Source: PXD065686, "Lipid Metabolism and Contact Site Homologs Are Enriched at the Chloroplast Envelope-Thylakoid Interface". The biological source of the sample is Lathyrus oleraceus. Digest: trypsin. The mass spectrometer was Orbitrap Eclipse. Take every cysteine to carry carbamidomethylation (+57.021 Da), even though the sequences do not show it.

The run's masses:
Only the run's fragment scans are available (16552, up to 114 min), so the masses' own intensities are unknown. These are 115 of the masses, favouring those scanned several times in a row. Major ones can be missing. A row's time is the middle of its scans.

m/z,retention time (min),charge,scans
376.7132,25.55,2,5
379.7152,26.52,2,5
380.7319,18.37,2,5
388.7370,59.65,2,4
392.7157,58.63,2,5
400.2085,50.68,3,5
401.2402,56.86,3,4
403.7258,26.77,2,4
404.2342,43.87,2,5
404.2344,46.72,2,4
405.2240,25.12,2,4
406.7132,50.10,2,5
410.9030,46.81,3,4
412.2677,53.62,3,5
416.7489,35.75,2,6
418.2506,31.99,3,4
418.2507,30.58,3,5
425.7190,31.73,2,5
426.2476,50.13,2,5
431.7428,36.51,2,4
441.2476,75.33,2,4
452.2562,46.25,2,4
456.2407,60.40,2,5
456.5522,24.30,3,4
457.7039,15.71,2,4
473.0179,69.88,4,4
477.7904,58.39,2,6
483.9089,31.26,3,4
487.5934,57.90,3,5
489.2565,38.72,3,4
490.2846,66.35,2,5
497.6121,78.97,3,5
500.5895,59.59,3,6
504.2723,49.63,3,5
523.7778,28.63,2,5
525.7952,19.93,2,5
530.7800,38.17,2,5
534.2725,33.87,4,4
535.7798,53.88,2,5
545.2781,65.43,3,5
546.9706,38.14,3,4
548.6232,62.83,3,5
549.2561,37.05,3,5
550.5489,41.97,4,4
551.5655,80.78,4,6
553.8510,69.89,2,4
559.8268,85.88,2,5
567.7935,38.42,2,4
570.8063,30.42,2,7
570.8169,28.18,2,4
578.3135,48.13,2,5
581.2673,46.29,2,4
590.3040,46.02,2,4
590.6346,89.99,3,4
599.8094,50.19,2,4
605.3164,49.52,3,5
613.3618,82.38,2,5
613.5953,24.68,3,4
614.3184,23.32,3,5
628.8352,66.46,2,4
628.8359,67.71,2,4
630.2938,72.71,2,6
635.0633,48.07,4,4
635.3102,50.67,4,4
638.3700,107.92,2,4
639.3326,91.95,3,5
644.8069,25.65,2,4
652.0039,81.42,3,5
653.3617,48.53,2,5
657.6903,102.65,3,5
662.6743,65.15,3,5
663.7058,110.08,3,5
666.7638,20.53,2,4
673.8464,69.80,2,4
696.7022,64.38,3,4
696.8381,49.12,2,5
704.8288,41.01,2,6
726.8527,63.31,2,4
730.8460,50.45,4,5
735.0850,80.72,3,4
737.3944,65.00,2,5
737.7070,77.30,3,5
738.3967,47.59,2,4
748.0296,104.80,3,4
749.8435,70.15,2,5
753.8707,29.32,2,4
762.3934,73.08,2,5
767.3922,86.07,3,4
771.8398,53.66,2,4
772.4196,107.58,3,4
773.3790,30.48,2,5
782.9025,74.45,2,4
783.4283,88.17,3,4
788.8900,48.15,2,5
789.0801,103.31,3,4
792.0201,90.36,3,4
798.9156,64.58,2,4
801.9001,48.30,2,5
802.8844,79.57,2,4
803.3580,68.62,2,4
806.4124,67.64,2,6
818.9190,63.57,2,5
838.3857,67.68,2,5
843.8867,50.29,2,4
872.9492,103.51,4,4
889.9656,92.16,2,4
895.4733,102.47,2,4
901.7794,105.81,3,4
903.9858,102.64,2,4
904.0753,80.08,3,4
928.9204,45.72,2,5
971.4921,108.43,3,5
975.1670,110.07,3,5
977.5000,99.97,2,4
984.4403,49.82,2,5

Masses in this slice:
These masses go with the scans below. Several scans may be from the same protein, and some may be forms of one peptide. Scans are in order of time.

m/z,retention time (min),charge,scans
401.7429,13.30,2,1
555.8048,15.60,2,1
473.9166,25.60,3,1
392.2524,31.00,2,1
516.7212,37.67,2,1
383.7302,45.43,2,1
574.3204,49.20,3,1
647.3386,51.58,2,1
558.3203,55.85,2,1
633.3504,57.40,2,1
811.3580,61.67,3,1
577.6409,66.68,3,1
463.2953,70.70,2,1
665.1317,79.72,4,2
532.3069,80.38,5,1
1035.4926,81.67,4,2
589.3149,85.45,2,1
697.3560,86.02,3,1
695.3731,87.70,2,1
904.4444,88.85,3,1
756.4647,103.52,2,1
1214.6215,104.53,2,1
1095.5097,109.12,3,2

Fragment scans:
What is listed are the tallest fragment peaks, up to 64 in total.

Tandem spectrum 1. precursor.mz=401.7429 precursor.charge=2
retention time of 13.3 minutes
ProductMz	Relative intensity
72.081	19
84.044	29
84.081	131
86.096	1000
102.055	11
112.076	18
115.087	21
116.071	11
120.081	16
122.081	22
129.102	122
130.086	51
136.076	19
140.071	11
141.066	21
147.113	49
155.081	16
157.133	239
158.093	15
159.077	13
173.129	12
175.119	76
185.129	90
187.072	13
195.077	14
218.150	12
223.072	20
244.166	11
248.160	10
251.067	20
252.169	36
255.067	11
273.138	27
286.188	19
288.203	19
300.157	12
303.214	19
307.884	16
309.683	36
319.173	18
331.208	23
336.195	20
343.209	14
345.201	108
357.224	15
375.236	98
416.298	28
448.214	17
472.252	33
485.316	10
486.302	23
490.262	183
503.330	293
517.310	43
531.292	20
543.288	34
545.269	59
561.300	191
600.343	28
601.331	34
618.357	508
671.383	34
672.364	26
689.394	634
Putative peptide: IADSLRK
Reliability: very strong
Peak labels: imm. K-NH3 84.081; imm. L/I 86.096; y1-H2O 129.102; y1-NH3 130.086; y1 147.113; a2 157.133; internal AD-CO 159.077; b2 185.129; internal AD 187.072; y4++ 252.169; y2-NH3 286.188; b3 300.157; y2 303.214; y5++ 309.683; y6-H2O++ 336.195; y6++ 345.201; internal SLR 357.224; y3 416.298; internal DSLR 472.252; y4-H2O 485.316; y4-NH3 486.302; y4 503.330; y5-H2O 600.343; y5-NH3 601.331; y5 618.357; y6-H2O 671.383; y6-NH3 672.364; y6 689.394

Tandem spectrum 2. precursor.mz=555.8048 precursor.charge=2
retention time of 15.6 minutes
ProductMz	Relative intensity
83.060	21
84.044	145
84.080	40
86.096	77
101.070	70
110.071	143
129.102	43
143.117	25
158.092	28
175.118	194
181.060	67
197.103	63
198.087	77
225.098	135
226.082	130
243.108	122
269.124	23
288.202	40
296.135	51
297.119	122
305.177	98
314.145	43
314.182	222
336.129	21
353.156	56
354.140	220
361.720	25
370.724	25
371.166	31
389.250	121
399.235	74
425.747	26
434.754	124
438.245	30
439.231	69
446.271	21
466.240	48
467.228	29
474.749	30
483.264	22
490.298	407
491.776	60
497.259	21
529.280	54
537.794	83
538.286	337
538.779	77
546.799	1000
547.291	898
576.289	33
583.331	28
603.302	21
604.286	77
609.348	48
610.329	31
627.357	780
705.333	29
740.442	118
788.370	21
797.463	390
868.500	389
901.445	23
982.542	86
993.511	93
Putative peptide: QNAGIHTTIR
Reliability: very strong
Peak labels: imm. Q-NH3 84.044; imm. L/I 86.096; a1 101.070; imm. H 110.071; y1-NH3 158.092; y1 175.118; b2-H2O 225.098; b2-NH3 226.082; b2 243.108; y2 288.202; b3-H2O 296.135; b3-NH3 297.119; y5-H2O++ 305.177; b3 314.145; y5++ 314.182; b4-H2O 353.156; b4-NH3 354.140; y6-H2O++ 361.720; y6++ 370.724; b4 371.166; y3 389.250; y7++ 399.235; y8-H2O++ 425.747; y8++ 434.754; b5-H2O 466.240; b5-NH3 467.228; y9-NH3++ 483.264; y4 490.298; y9++ 491.776; prec-H2O++ 546.799; prec-NH3++ 547.291; b6-H2O 603.302; b6-NH3 604.286; y5-H2O 609.348; y5-NH3 610.329; y5 627.357; b7-NH3 705.333; y6 740.442; y7 797.463; y8 868.500; y9 982.542

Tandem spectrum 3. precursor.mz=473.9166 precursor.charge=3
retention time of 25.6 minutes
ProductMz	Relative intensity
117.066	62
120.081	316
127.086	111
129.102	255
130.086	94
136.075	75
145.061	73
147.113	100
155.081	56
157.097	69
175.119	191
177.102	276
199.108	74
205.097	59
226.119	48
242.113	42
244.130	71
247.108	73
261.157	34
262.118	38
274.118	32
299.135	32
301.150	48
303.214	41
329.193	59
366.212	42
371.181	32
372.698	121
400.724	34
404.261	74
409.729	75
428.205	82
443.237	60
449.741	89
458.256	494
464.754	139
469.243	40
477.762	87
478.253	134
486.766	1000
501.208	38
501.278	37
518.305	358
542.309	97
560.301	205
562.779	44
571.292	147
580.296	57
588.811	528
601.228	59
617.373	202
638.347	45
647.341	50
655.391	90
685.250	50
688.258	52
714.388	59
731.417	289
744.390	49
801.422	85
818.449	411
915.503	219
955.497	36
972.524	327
Putative peptide: SGVGFGPSNVNTKR
Reliability: very strong
Peak labels: a2 117.066; imm. F 120.081; internal GP-CO 127.086; internal GV-CO 129.102; b2 145.061; internal GP 155.081; internal GV 157.097; y1 175.119; internal GF-CO 177.102; internal GF 205.097; b3-H2O 226.119; internal GPS 242.113; b3 244.130; internal GFG 262.118; internal PSN 299.135; b4 301.150; y2 303.214; y6++ 366.212; y7-H2O++ 400.724; y3 404.261; y7++ 409.729; y8-NH3++ 449.741; y8++ 458.256; y9-H2O++ 477.762; y9-NH3++ 478.253; y9++ 486.766; y4-NH3 501.278; y4 518.305; y10++ 560.301; y11-NH3++ 580.296; y11++ 588.811; y5 617.373; y12++ 638.347; y6-NH3 714.388; y6 731.417; y7-NH3 801.422; y7 818.449; y8 915.503; y9-NH3 955.497; y9 972.524

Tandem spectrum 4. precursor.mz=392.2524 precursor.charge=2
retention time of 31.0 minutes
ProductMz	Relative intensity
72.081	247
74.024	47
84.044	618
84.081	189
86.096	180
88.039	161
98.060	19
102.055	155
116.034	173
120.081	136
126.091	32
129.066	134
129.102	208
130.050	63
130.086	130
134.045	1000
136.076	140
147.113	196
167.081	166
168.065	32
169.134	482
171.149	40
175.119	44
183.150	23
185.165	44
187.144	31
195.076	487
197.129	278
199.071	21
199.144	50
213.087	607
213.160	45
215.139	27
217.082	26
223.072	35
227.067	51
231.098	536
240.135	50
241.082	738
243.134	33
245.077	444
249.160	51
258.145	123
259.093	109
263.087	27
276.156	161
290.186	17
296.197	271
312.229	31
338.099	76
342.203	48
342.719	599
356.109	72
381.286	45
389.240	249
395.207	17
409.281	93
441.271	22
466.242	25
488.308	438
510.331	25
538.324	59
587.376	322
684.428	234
Putative peptide: VPVVLEK
Reliability: very strong
Peak labels: imm. V 72.081; imm. E-H2O 84.044; imm. K-NH3 84.081; imm. L/I 86.096; imm. E 102.055; y1-H2O 129.102; y1-NH3 130.086; y1 147.113; a2 169.134; b2 197.129; y2-H2O 258.145; y2 276.156; b3 296.197; internal VVL 312.229; internal VLE 342.203; y6++ 342.719; y3 389.240; internal PVVL 409.281; internal VVLE 441.271; y4 488.308; internal PVVLE 538.324; y5 587.376; y6 684.428

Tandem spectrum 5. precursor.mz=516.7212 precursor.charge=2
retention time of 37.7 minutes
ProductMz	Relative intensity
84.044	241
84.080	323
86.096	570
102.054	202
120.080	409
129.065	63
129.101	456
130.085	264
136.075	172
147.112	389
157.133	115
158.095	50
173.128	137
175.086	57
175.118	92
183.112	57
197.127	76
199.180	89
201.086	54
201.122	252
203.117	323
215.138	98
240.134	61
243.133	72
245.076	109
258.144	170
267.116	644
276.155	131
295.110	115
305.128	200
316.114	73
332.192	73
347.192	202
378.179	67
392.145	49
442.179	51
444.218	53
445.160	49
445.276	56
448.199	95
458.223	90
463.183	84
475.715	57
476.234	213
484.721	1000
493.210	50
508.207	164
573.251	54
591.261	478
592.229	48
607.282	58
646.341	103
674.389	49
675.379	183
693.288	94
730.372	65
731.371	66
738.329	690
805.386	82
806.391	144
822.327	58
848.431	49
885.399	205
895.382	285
Putative peptide: M[Oxidation]FFDEAEK
Reliability: very strong
Peak labels: imm. E-H2O 84.044; imm. K-NH3 84.080; imm. E 102.054; imm. F 120.080; y1-H2O 129.101; y1-NH3 130.085; y1 147.112; y2-H2O 258.144; a2 267.116; y2 276.155; b2 295.110; internal DEA 316.114; y3 347.192; b3-CH4SO 378.179; internal FDE 392.145; b3 442.179; y4-H2O 458.223; internal FDEA 463.183; y4 476.234; prec-CH4SO++ 484.721; b4-CH4SO 493.210; prec-NH3++ 508.207; y5-H2O 573.251; y5 591.261; b6-CH4SO 693.288; y6 738.329; b7-CH4SO 822.327; y7 885.399

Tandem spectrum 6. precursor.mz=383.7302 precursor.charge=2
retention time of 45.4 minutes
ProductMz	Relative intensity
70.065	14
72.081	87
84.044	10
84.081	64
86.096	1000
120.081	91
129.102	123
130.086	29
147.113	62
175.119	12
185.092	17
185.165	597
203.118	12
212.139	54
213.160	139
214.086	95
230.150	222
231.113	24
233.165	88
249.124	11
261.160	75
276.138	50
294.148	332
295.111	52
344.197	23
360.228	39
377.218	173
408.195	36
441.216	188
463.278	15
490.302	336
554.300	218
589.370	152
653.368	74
Putative peptide: unassigned

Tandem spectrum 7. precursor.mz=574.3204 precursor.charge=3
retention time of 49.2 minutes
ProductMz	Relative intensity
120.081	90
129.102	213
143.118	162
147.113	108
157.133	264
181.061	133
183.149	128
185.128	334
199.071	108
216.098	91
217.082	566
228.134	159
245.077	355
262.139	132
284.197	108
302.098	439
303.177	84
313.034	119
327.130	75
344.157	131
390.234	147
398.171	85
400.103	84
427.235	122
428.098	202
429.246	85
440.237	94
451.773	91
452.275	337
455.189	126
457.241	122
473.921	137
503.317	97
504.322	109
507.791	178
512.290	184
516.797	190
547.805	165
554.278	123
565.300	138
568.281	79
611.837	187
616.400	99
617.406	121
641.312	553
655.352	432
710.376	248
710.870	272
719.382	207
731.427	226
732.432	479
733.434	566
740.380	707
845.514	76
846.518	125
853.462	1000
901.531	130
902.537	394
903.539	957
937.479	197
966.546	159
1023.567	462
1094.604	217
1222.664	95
Putative peptide: LAVQSGAAGIIVSNHGAR
Reliability: very strong
Peak labels: a2 157.133; b2 185.128; internal QS 216.098; internal VQ 228.134; b3 284.197; y3 303.177; internal QSGA 344.157; y8++ 427.235; y4 440.237; y10++ 512.290; y11++ 547.805; y5 554.278; y13++ 611.837; y6 641.312; y14++ 655.352; y15-H2O++ 710.376; y15-NH3++ 710.870; y15++ 719.382; y7 740.380; y8 853.462; y9 966.546; y10 1023.567; y11 1094.604; y13 1222.664

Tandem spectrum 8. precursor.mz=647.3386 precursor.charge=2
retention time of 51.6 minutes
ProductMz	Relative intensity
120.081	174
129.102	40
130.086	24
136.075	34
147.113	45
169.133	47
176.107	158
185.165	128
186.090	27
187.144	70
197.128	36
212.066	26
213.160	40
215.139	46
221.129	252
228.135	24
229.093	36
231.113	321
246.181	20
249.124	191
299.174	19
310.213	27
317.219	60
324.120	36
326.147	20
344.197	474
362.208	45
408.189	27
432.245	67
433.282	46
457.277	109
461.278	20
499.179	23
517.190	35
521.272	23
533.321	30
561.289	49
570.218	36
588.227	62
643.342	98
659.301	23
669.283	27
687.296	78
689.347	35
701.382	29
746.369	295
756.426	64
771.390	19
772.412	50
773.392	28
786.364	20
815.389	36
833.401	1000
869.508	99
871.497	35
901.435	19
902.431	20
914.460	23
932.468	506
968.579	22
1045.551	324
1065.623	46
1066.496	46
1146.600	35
Putative peptide: FTLVSGQEDAVK
Reliability: very strong
Peak labels: imm. F 120.081; y1-H2O 129.102; y1-NH3 130.086; y1 147.113; internal LV-CO 185.165; internal TL-CO 187.144; internal TL-H2O 197.128; internal LV 213.160; internal TL 215.139; a2 221.129; b2-H2O 231.113; y2 246.181; b2 249.124; y3 317.219; b3-H2O 344.197; b3 362.208; y4 432.245; a4 433.282; b4 461.278; y5 561.289; y6 689.347; y7 746.369; y8-H2O 815.389; y8 833.401; y9-H2O 914.460; y9 932.468; y10 1045.551; y11 1146.600

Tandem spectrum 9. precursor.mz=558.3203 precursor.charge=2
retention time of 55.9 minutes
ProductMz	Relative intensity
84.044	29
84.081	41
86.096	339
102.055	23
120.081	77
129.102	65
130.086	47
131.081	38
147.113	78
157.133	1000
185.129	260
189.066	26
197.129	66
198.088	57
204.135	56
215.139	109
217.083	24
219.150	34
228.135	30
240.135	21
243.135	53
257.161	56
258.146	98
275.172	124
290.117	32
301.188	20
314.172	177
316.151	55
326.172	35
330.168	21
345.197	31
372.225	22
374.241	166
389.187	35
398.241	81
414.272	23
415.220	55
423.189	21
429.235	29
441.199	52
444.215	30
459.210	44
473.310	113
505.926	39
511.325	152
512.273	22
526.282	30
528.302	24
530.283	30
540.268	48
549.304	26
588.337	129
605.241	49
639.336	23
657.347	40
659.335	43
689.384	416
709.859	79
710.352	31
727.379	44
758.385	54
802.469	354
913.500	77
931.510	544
Putative peptide: AIEITDVVQK
Reliability: very strong
Peak labels: imm. E-H2O 84.044; imm. K-NH3 84.081; imm. L/I 86.096; imm. E 102.055; y1-H2O 129.102; y1-NH3 130.086; y1 147.113; a2 157.133; b2 185.129; internal IT-H2O 197.129; internal IT 215.139; internal TD 217.083; internal VQ 228.135; internal IE 243.135; y2-H2O 257.161; y2-NH3 258.146; y2 275.172; b3 314.172; internal TDV 316.151; internal ITD 330.168; y6++ 345.197; y3 374.241; internal TDVV 415.220; internal ITDV 429.235; internal EITD 459.210; y4 473.310; b5 528.302; y5 588.337; y6 689.384; y7 802.469; y8-H2O 913.500; y8 931.510

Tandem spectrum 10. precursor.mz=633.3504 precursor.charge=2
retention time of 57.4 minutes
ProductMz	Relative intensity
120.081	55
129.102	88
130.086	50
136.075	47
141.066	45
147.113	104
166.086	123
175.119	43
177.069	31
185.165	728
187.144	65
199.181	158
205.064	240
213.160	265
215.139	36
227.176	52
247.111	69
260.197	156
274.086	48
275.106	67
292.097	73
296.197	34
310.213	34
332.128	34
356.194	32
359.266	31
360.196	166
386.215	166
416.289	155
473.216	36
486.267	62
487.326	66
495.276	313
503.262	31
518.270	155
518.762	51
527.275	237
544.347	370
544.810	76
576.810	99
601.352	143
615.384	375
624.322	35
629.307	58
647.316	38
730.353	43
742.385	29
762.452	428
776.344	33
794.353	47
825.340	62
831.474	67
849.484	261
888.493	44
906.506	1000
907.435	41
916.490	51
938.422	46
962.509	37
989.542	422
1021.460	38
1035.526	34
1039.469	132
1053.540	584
Putative peptide: LVM[Oxidation]GSFAGAGVIK
Reliability: very strong
Peak labels: imm. F 120.081; y1-H2O 129.102; y1-NH3 130.086; y1 147.113; internal M[Oxidation]G-CO 177.069; a2 185.165; internal M[Oxidation]G 205.064; b2 213.160; internal VM[Oxidation] 247.111; y2 260.197; internal M[Oxidation]GS-H2O 274.086; internal M[Oxidation]GS 292.097; b3-CH4SO 296.197; y3 359.266; b3 360.196; y4 416.289; y5 487.326; y11-CH4SO++ 495.276; y11-H2O++ 518.270; y11-NH3++ 518.762; y11++ 527.275; y6 544.347; y12-CH4SO++ 544.810; y12++ 576.810; prec-CH4SO++ 601.352; y7 615.384; y8 762.452; y9-H2O 831.474; y9 849.484; y10-H2O 888.493; y10 906.506; b10 907.435; y11-CH4SO 989.542; y11-H2O 1035.526; y11 1053.540

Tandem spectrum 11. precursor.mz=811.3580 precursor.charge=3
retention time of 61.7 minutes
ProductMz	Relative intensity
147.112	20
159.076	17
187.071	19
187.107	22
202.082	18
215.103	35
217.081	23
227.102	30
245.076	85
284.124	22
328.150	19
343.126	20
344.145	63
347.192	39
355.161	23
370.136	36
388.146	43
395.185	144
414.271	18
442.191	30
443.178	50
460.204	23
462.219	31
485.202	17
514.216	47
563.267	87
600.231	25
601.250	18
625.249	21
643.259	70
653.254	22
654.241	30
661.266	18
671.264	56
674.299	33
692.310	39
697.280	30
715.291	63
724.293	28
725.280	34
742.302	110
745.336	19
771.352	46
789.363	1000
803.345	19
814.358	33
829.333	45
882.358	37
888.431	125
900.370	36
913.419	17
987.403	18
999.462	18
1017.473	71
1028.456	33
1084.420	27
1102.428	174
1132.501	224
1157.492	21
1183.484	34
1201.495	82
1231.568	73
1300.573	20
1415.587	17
Putative peptide: ADSNPDAASASDVVDEVPETDAEK
Reliability: very strong
Peak labels: y1 147.112; a2 159.076; b2 187.071; internal DV-CO 187.107; internal SN 202.082; internal DV 215.103; internal TD 217.081; internal PE 227.102; internal DE 245.076; internal PDA 284.124; internal PET 328.150; internal VDE 344.145; y3 347.192; internal PDAA 355.161; b4-H2O 370.136; b4 388.146; y7++ 395.185; internal PDAAS 442.191; internal PETD 443.178; y4 462.219; b5 485.202; internal PETDA 514.216; y5 563.267; b6 600.231; internal PETDAE 643.259; b7-H2O 653.254; b7-NH3 654.241; b7 671.264; y6-H2O 674.299; y6 692.310; b8-H2O 724.293; b8-NH3 725.280; b8 742.302; y7-H2O 771.352; y7 789.363; b9 829.333; b10-H2O 882.358; y8 888.431; b10 900.370; b11 987.403; y9-H2O 999.462; y9 1017.473; b12-H2O 1084.420; b12 1102.428; y10 1132.501; b13-H2O 1183.484; b13 1201.495; y11 1231.568; b14 1300.573; b15 1415.587

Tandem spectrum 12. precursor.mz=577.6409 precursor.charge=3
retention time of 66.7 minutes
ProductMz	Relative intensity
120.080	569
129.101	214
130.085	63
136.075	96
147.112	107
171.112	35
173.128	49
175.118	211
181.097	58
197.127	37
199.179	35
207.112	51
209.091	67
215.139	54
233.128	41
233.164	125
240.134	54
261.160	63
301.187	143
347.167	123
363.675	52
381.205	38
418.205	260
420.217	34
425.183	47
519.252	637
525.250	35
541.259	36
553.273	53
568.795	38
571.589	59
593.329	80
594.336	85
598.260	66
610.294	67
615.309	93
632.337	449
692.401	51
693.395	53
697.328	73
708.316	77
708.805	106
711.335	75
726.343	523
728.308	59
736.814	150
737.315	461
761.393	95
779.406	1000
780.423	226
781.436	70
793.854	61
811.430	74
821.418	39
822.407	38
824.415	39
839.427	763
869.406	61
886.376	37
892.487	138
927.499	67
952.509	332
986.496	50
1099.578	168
Putative peptide: KPAEDGQLIFLTAGDR
Reliability: very strong
Peak labels: imm. F 120.080; y1 175.118; internal LT-H2O 197.127; internal LT 215.139; internal IF-CO 233.164; internal IF 261.160; y3 347.167; b7++ 363.675; y4 418.205; b8++ 420.217; y5 519.252; b5 541.259; y6-NH3 615.309; y6 632.337; b7 726.343; y7-H2O 761.393; y7 779.406; a8 811.430; b8-H2O 821.418; b8-NH3 822.407; b8 839.427; y8 892.487; b9 952.509; b10 1099.578

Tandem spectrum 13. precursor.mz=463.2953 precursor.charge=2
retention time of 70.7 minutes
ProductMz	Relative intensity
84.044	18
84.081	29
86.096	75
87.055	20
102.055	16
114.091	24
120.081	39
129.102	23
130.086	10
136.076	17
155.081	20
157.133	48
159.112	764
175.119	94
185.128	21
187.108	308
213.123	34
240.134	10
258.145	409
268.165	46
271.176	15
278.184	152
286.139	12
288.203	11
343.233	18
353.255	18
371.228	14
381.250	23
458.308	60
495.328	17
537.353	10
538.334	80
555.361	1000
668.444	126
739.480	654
Putative peptide: SVALPGLLR
Reliability: very strong
Peak labels: imm. L/I 86.096; internal PG 155.081; internal AL-CO 157.133; a2 159.112; y1 175.119; internal AL 185.128; b2 187.108; b3-H2O 240.134; b3 258.145; internal LPG 268.165; y2-NH3 271.176; y5++ 278.184; y2 288.203; a4 343.233; b4 371.228; internal VALP 381.250; y4 458.308; y5-NH3 538.334; y5 555.361; y6 668.444; y7 739.480

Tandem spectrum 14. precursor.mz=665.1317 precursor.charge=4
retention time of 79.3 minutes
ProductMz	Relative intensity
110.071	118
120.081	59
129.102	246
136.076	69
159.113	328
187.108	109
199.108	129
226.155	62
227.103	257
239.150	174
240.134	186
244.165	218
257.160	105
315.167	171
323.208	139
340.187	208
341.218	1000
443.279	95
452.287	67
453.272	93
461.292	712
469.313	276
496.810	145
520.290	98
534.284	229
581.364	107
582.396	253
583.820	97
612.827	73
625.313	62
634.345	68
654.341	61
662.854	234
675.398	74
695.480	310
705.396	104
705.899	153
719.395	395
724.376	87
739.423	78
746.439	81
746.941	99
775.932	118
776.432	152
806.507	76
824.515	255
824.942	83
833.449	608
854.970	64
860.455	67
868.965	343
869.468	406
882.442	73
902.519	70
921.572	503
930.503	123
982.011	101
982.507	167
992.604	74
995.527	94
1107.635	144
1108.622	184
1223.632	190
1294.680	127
Putative peptide: SVQKPIYNHVTGLLDAPELIKPPK
Reliability: very strong
Peak labels: imm. H 110.071; y1-H2O 129.102; imm. Y 136.076; a2 159.113; b2 187.108; internal PE-CO 199.108; y2-H2O 226.155; internal PE 227.103; y2 244.165; internal QK 257.160; b3 315.167; y3-H2O 323.208; internal PEL 340.187; y3 341.218; y4-NH3 452.287; internal PELI 453.272; y8++ 461.292; y4 469.313; y9++ 496.810; b9++ 534.284; internal PELIK 581.364; y5 582.396; b10++ 583.820; internal PIYNH 625.313; b11++ 634.345; b12-NH3++ 654.341; b12++ 662.854; y6 695.480; b13++ 719.395; internal PIYNHV 724.376; y14++ 746.439; y14++ iso1 746.941; b14++ 775.932; b14++ iso1 776.432; y7-H2O 806.507; y7 824.515; b15-NH3++ 824.942; b15++ 833.449; b16-NH3++ 860.455; b16++ 868.965; b16++ iso1 869.468; y8 921.572; b8 930.503; b18++ 982.011; b18++ iso1 982.507; y9 992.604; y10 1107.635

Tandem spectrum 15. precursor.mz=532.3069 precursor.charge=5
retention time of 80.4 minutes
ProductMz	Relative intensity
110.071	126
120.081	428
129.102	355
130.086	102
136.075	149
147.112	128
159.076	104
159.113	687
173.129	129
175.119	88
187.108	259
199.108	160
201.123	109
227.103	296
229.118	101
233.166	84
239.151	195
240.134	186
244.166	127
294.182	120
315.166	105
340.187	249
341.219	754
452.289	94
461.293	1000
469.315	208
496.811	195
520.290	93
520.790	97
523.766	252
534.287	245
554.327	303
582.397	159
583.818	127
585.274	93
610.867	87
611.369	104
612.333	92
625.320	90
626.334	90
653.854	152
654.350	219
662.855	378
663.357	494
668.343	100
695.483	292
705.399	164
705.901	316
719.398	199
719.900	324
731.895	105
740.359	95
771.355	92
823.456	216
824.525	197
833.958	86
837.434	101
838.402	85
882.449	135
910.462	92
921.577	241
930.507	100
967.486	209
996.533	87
The same neutral mass as scan 14, in a different charge state. Shared peaks include that scan's y3, y4, y5, y6, y7, y8, y8++ and y9++.
Putative peptide: SVQKPIYNHVTGLLDAPELIKPPK
Reliability: very strong
Peak labels: imm. H 110.071; y1-H2O 129.102; y1-NH3 130.086; imm. Y 136.075; y1 147.112; internal TG 159.076; a2 159.113; internal VT-CO 173.129; b2 187.108; internal PE-CO 199.108; internal VT 201.123; internal PE 227.103; internal LD 229.118; y2 244.166; b3 315.166; internal PEL 340.187; y3 341.219; y4-NH3 452.289; y8++ 461.293; y4 469.315; y9++ 496.811; b9++ 534.287; y10++ 554.327; y5 582.397; b10++ 583.818; y11++ 610.867; y11++ iso1 611.369; b12-H2O++ 653.854; b12-H2O++ iso1 654.350; b12++ 662.855; b12++ iso1 663.357; y6 695.483; b13++ 719.398; b13++ iso1 719.900; y7 824.525; y8 921.577; b8 930.507

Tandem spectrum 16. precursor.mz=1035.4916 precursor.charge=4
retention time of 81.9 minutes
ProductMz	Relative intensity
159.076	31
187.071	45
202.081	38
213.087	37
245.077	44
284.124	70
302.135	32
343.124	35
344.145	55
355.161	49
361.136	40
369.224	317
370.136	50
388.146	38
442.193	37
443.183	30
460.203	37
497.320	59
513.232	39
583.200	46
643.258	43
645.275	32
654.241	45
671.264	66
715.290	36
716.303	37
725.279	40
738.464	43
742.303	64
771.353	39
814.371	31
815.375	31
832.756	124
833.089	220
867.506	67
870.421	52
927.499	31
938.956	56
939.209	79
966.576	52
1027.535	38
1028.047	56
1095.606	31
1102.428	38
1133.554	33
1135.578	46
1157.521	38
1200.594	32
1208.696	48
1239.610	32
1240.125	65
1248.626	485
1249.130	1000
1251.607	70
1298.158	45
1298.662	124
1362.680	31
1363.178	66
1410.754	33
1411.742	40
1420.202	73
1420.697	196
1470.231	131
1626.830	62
Against scan 11, this peptide measures about 1706.89 Da heavier. Recurring here: scan 11's b2, b4, b7, b8 and b12. Moved by the same mass, divided by the ion's charge: that scan's y7++ to 1248.626 (y22++ here).
Putative peptide: ADSNPDAASASDVVDEVPETDAEKVSESDLEVEQLKPPR
Reliability: very strong
Peak labels: a2 159.076; b2 187.071; internal SN 202.081; internal PD 213.087; internal DE 245.077; internal PDA 284.124; internal SDV 302.135; internal VDE 344.145; internal PDAA 355.161; internal SASD 361.136; y3 369.224; b4-H2O 370.136; b4 388.146; internal PDAAS 442.193; y4 497.320; internal PDAASA 513.232; b6-NH3 583.200; internal PETDAE 643.258; b7-NH3 654.241; b7 671.264; b8-NH3 725.279; y6 738.464; b8 742.303; y22+++ 832.756; y22+++ iso1 833.089; y7 867.506; y16++ 927.499; y8 966.576; y18++ 1027.535; y9 1095.606; b12 1102.428; y20++ 1135.578; y10 1208.696; y22-H2O++ 1239.610; y22-NH3++ 1240.125; y22++ 1248.626; y22++ iso1 1249.130; y23++ 1298.158; y23++ iso1 1298.662; y24++ 1362.680; y24++ iso1 1363.178; y12 1410.754; y25++ 1420.202; y25++ iso1 1420.697; y14 1626.830

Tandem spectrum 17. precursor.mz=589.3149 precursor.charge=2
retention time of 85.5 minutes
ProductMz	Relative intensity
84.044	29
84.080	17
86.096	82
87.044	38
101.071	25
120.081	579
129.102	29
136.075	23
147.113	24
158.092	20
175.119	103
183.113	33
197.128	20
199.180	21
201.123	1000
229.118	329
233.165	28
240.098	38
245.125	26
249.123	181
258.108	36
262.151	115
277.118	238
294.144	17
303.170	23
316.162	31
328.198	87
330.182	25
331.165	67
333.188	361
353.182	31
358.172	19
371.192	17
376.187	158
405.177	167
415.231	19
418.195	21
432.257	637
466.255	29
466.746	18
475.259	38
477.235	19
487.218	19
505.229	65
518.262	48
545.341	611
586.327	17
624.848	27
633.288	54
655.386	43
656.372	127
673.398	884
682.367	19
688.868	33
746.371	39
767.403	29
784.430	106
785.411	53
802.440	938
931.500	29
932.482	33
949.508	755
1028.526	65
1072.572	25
Putative peptide: DLFEQIVASR
Reliability: very strong
Peak labels: imm. E-H2O 84.044; imm. L/I 86.096; imm. Q 101.071; imm. F 120.081; y1-NH3 158.092; y1 175.119; a2 201.123; b2 229.118; internal EQ-H2O 240.098; y2-NH3 245.125; internal FE-CO 249.123; internal EQ 258.108; y2 262.151; internal FE 277.118; y3-NH3 316.162; y6-H2O++ 328.198; y3 333.188; internal EQI-H2O 353.182; internal EQI 371.192; b3 376.187; internal FEQ 405.177; y4-NH3 415.231; y4 432.257; y8-H2O++ 466.255; y8-NH3++ 466.746; y8++ 475.259; a4 477.235; b4-H2O 487.218; b4 505.229; internal LFEQ 518.262; y5 545.341; b5 633.288; y6-H2O 655.386; y6-NH3 656.372; y6 673.398; b6 746.371; y7-H2O 784.430; y7-NH3 785.411; y7 802.440; y8-H2O 931.500; y8-NH3 932.482; y8 949.508

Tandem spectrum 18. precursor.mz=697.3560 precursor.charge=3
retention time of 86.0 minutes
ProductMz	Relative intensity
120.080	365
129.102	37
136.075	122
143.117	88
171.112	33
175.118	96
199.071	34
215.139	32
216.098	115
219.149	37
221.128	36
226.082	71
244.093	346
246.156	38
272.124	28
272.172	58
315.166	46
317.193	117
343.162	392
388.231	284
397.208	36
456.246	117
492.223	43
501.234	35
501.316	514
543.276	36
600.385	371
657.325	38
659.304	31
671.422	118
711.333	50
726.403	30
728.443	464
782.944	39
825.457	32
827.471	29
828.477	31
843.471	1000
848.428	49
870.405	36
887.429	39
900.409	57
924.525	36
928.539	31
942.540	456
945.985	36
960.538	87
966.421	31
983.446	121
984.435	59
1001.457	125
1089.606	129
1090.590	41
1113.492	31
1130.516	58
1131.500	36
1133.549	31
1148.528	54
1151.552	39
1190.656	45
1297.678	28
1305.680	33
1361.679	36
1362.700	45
Putative peptide: NEVLSNAGDTFVDGAVIAAAR
Reliability: very strong
Peak labels: imm. F 120.080; internal AV-CO 143.117; internal AV 171.112; y1 175.118; a2 216.098; b2-H2O 226.082; b2 244.093; y2 246.156; internal VDG 272.124; a3 315.166; y3 317.193; b3 343.162; y4 388.231; b4 456.246; y5 501.316; b5 543.276; y6 600.385; b6 657.325; y7 671.422; b7-NH3 711.333; y8 728.443; y9-H2O 825.457; y9 843.471; b9 900.409; y10-H2O 924.525; y10 942.540; b10-H2O 983.446; b10-NH3 984.435; b10 1001.457; y11 1089.606; b11-H2O 1130.516; b11-NH3 1131.500; b11 1148.528; y12 1190.656; y13 1305.680; y14 1362.700

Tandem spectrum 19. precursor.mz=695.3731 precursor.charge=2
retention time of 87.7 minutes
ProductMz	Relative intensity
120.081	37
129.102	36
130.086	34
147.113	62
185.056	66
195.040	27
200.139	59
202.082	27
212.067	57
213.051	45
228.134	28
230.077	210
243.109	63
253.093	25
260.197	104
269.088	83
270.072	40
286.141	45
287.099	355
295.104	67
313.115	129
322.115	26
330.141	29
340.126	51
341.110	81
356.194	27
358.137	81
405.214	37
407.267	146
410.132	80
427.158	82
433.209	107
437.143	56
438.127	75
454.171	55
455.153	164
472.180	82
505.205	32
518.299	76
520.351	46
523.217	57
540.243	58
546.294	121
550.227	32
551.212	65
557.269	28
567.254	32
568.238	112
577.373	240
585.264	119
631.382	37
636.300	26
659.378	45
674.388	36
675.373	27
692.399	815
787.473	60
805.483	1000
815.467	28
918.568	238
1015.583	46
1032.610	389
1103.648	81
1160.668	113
Putative peptide: none found

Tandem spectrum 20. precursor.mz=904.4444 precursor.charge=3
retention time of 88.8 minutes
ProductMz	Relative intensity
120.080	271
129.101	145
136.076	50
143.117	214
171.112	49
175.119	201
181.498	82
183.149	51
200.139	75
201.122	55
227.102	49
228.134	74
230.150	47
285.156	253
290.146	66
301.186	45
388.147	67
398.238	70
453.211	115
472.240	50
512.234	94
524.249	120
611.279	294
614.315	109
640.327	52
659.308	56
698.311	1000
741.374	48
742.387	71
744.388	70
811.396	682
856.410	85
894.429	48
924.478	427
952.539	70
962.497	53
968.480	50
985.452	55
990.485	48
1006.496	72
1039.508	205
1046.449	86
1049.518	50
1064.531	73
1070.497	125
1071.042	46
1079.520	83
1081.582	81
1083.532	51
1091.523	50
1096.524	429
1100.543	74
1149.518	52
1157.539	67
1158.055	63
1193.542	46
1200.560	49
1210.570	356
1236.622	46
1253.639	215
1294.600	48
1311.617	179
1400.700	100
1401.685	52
Putative peptide: GLNLDTKPIEGDFTNGDLLSSAYDR
Reliability: very strong
Peak labels: imm. F 120.080; imm. Y 136.076; a2 143.117; b2 171.112; y1 175.119; internal LN-CO 200.139; internal LS 201.122; internal LN 228.134; internal TK 230.150; b3 285.156; y2 290.146; internal TNGD 388.147; b4 398.238; y3 453.211; internal PIEGD 512.234; y4 524.249; y5 611.279; b6 614.315; internal PIEGDF 659.308; y6 698.311; b14-H2O++ 742.387; y7 811.396; b17++ 894.429; y8 924.478; b9 952.539; y18++ 985.452; y9 1039.508; y19++ 1049.518; b10 1081.582; y20-NH3++ 1091.523; y10 1096.524; y21++ 1157.539; y11-NH3 1193.542; y11 1210.570; b12-NH3 1236.622; b12 1253.639; y12-NH3 1294.600; y12 1311.617; b13 1400.700

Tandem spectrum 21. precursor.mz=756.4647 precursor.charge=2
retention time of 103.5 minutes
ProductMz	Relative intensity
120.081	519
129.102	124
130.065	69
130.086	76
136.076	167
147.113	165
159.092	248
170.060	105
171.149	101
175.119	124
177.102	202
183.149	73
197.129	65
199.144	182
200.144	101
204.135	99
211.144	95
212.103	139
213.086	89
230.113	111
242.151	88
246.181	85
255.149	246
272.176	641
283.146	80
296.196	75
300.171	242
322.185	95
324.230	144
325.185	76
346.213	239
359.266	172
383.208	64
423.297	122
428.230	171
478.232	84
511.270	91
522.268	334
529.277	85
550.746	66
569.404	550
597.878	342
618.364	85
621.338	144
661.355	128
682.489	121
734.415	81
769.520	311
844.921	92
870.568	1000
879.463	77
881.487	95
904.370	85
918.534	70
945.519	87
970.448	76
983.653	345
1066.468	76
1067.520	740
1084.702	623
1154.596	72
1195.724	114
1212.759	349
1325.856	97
Putative peptide: WLQTITSLPILVK
Reliability: very strong
Peak labels: y1-H2O 129.102; y1-NH3 130.086; y1 147.113; imm. W 159.092; internal LP-CO 183.149; internal LP 211.144; internal QT-H2O 212.103; internal QT 230.113; internal LQ 242.151; y2 246.181; a2 272.176; b2 300.171; internal LPI 324.230; y3 359.266; internal PILV 423.297; b3 428.230; b4-H2O 511.270; b4 529.277; y5 569.404; y11-H2O++ 597.878; y6 682.489; y7 769.520; y8 870.568; y9 983.653; y10 1084.702; y11-NH3 1195.724; y11 1212.759; y12 1325.856

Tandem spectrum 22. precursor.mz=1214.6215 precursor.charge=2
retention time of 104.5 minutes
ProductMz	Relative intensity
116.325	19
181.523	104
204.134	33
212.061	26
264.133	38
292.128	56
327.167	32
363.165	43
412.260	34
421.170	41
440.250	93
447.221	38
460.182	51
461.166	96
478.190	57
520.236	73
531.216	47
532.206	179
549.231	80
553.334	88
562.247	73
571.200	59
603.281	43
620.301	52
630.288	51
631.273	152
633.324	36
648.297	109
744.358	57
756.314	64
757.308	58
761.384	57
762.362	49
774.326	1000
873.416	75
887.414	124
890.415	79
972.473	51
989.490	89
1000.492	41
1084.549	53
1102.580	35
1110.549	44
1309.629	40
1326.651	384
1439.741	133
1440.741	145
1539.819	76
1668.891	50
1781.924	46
Putative peptide: QYADAVIEVLPTQLIPDDNEGK
Reliability: very strong
Peak labels: y2 204.134; a2 264.133; b2 292.128; internal PTQ 327.167; b3 363.165; internal YADA 421.170; internal LPTQ 440.250; y4 447.221; b4-H2O 460.182; b4-NH3 461.166; b4 478.190; b5-H2O 531.216; b5-NH3 532.206; b5 549.231; internal PTQLI 553.334; y5 562.247; internal PDDNE 571.200; a6 620.301; b6-H2O 630.288; b6-NH3 631.273; b6 648.297; b7-NH3 744.358; y7-H2O 756.314; y7-NH3 757.308; b7 761.384; y7 774.326; y8 887.414; b8 890.415; b9-NH3 972.473; b9 989.490; y9 1000.492; b10 1102.580; y10-H2O 1110.549; y12-NH3 1309.629; y12 1326.651; y13 1439.741; y13 iso1 1440.741

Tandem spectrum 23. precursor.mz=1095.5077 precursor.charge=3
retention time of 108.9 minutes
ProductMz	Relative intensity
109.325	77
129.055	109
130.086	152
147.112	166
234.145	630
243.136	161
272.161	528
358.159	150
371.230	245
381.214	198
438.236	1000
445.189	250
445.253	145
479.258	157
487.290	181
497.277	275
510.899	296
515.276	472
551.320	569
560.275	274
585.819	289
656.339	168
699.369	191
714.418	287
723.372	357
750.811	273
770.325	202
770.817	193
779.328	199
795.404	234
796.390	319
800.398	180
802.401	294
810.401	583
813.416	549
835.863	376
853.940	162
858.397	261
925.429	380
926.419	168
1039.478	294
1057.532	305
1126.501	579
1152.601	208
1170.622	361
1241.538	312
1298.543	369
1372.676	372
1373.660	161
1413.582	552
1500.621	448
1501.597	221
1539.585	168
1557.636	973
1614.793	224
Putative peptide: TGLVGSPSNPFLSDLEIGSN[Deamidated]GDSNDSGDLGFSK
Reliability: very strong
Peak labels: y1-NH3 130.086; y1 147.112; y2 234.145; internal LE 243.136; b3 272.161; b4 371.230; y3 381.214; y4 438.236; b6-H2O 497.277; y5 551.320; internal PFLSD 560.275; internal PSNPFL 656.339; b8 699.369; y7 723.372; y15++ 750.811; y16-H2O++ 770.325; y16-NH3++ 770.817; y16++ 779.328; b9-H2O 795.404; b9-NH3 796.390; y8 810.401; b9 813.416; y17++ 835.863; y9 925.429; y10 1039.478; b11 1057.532; y11 1126.501; b12-H2O 1152.601; b12 1170.622; y12 1241.538; y13 1298.543; b14 1372.676; y14 1413.582; y15 1500.621; y16 1557.636; b16 1614.793

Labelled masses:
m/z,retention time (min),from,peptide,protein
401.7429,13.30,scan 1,IADSLRK,Small multi-drug export (A0A9D4YIX2)
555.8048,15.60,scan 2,QNAGIHTTIR,60S ribosomal protein L19 (A0A9D4YIQ2)
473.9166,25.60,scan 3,SGVGFGPSNVNTKR,"Protein LOW PSII ACCUMULATION 2, chloroplastic (A0A9D4ZYK2)"
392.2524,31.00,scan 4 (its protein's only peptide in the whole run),VPVVLEK,acetylornithine transaminase (A0A9D5B529) (rests on one peptide)
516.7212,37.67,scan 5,M[Oxidation]FFDEAEK,15-cis-phytoene synthase (A0A9D4WVP3)
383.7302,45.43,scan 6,no label,-
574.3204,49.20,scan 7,LAVQSGAAGIIVSNHGAR,(S)-2-hydroxy-acid oxidase (A0A9D5B9C1)
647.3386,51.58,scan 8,FTLVSGQEDAVK,Metallo-beta-lactamase domain-containing protein (A0A9D4YF41)
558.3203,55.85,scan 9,AIEITDVVQK,Transmembrane protein (A0A9D5B4J9)
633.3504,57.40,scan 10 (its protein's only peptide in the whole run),LVM[Oxidation]GSFAGAGVIK,Uncharacterized protein (A0A9D4X3P4) (rests on one peptide)
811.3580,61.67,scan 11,ADSNPDAASASDVVDEVPETDAEK,60S ribosomal protein L19 (A0A9D4YIQ2)
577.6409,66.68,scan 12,KPAEDGQLIFLTAGDR,Glyoxylate/succinic semialdehyde reductase 2 (A0A9D4X7U7)
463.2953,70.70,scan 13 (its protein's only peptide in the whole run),SVALPGLLR,Uncharacterized protein (A0A9D5AWI5) (rests on one peptide)
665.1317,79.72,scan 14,SVQKPIYNHVTGLLDAPELIKPPK,Phosphoribulokinase (A0A9D4YIG8)
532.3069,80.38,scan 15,SVQKPIYNHVTGLLDAPELIKPPK,Phosphoribulokinase (A0A9D4YIG8)
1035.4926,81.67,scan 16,ADSNPDAASASDVVDEVPETDAEKVSESDLEVEQLKPPR,60S ribosomal protein L19 (A0A9D4YIQ2)
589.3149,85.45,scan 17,DLFEQIVASR,Phosphoribulokinase (A0A9D4YIG8)
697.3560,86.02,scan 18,NEVLSNAGDTFVDGAVIAAAR,Protein PLASTID TRANSCRIPTIONALLY ACTIVE 14 (A0A9D5BM73)
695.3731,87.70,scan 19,no label,-
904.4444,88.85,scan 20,GLNLDTKPIEGDFTNGDLLSSAYDR,15-cis-phytoene synthase (A0A9D4WVP3)
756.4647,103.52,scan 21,WLQTITSLPILVK,(S)-2-hydroxy-acid oxidase (A0A9D5B9C1)
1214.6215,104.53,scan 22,QYADAVIEVLPTQLIPDDNEGK,Phosphoribulokinase (A0A9D4YIG8)
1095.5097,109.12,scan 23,TGLVGSPSNPFLSDLEIGSN[Deamidated]GDSNDSGDLGFSK,Uncharacterized protein (A0A9D5AG35)

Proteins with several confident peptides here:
- Scans 2, 11 and 16: 3 peptides of 60S ribosomal protein L19 (KIW84_025144, A0A9D4YIQ2). These scans cover residues 62-100 and 160-169 of its 220 residues.
- Scans 5 and 20: 2 peptides of 15-cis-phytoene synthase (KIW84_055405, A0A9D4WVP3). These scans cover residues 155-179 and 392-399 of its 469 residues.
- Scans 7 and 21: 2 peptides of (S)-2-hydroxy-acid oxidase (KIW84_010118, A0A9D5B9C1). These scans cover residues 218-230 and 240-257 of its 371 residues.
- Scans 14, 15, 17 and 22: 3 peptides of Phosphoribulokinase (KIW84_024088, A0A9D4YIG8). These scans cover residues 156-179, 250-271 and 391-400 of its 410 residues.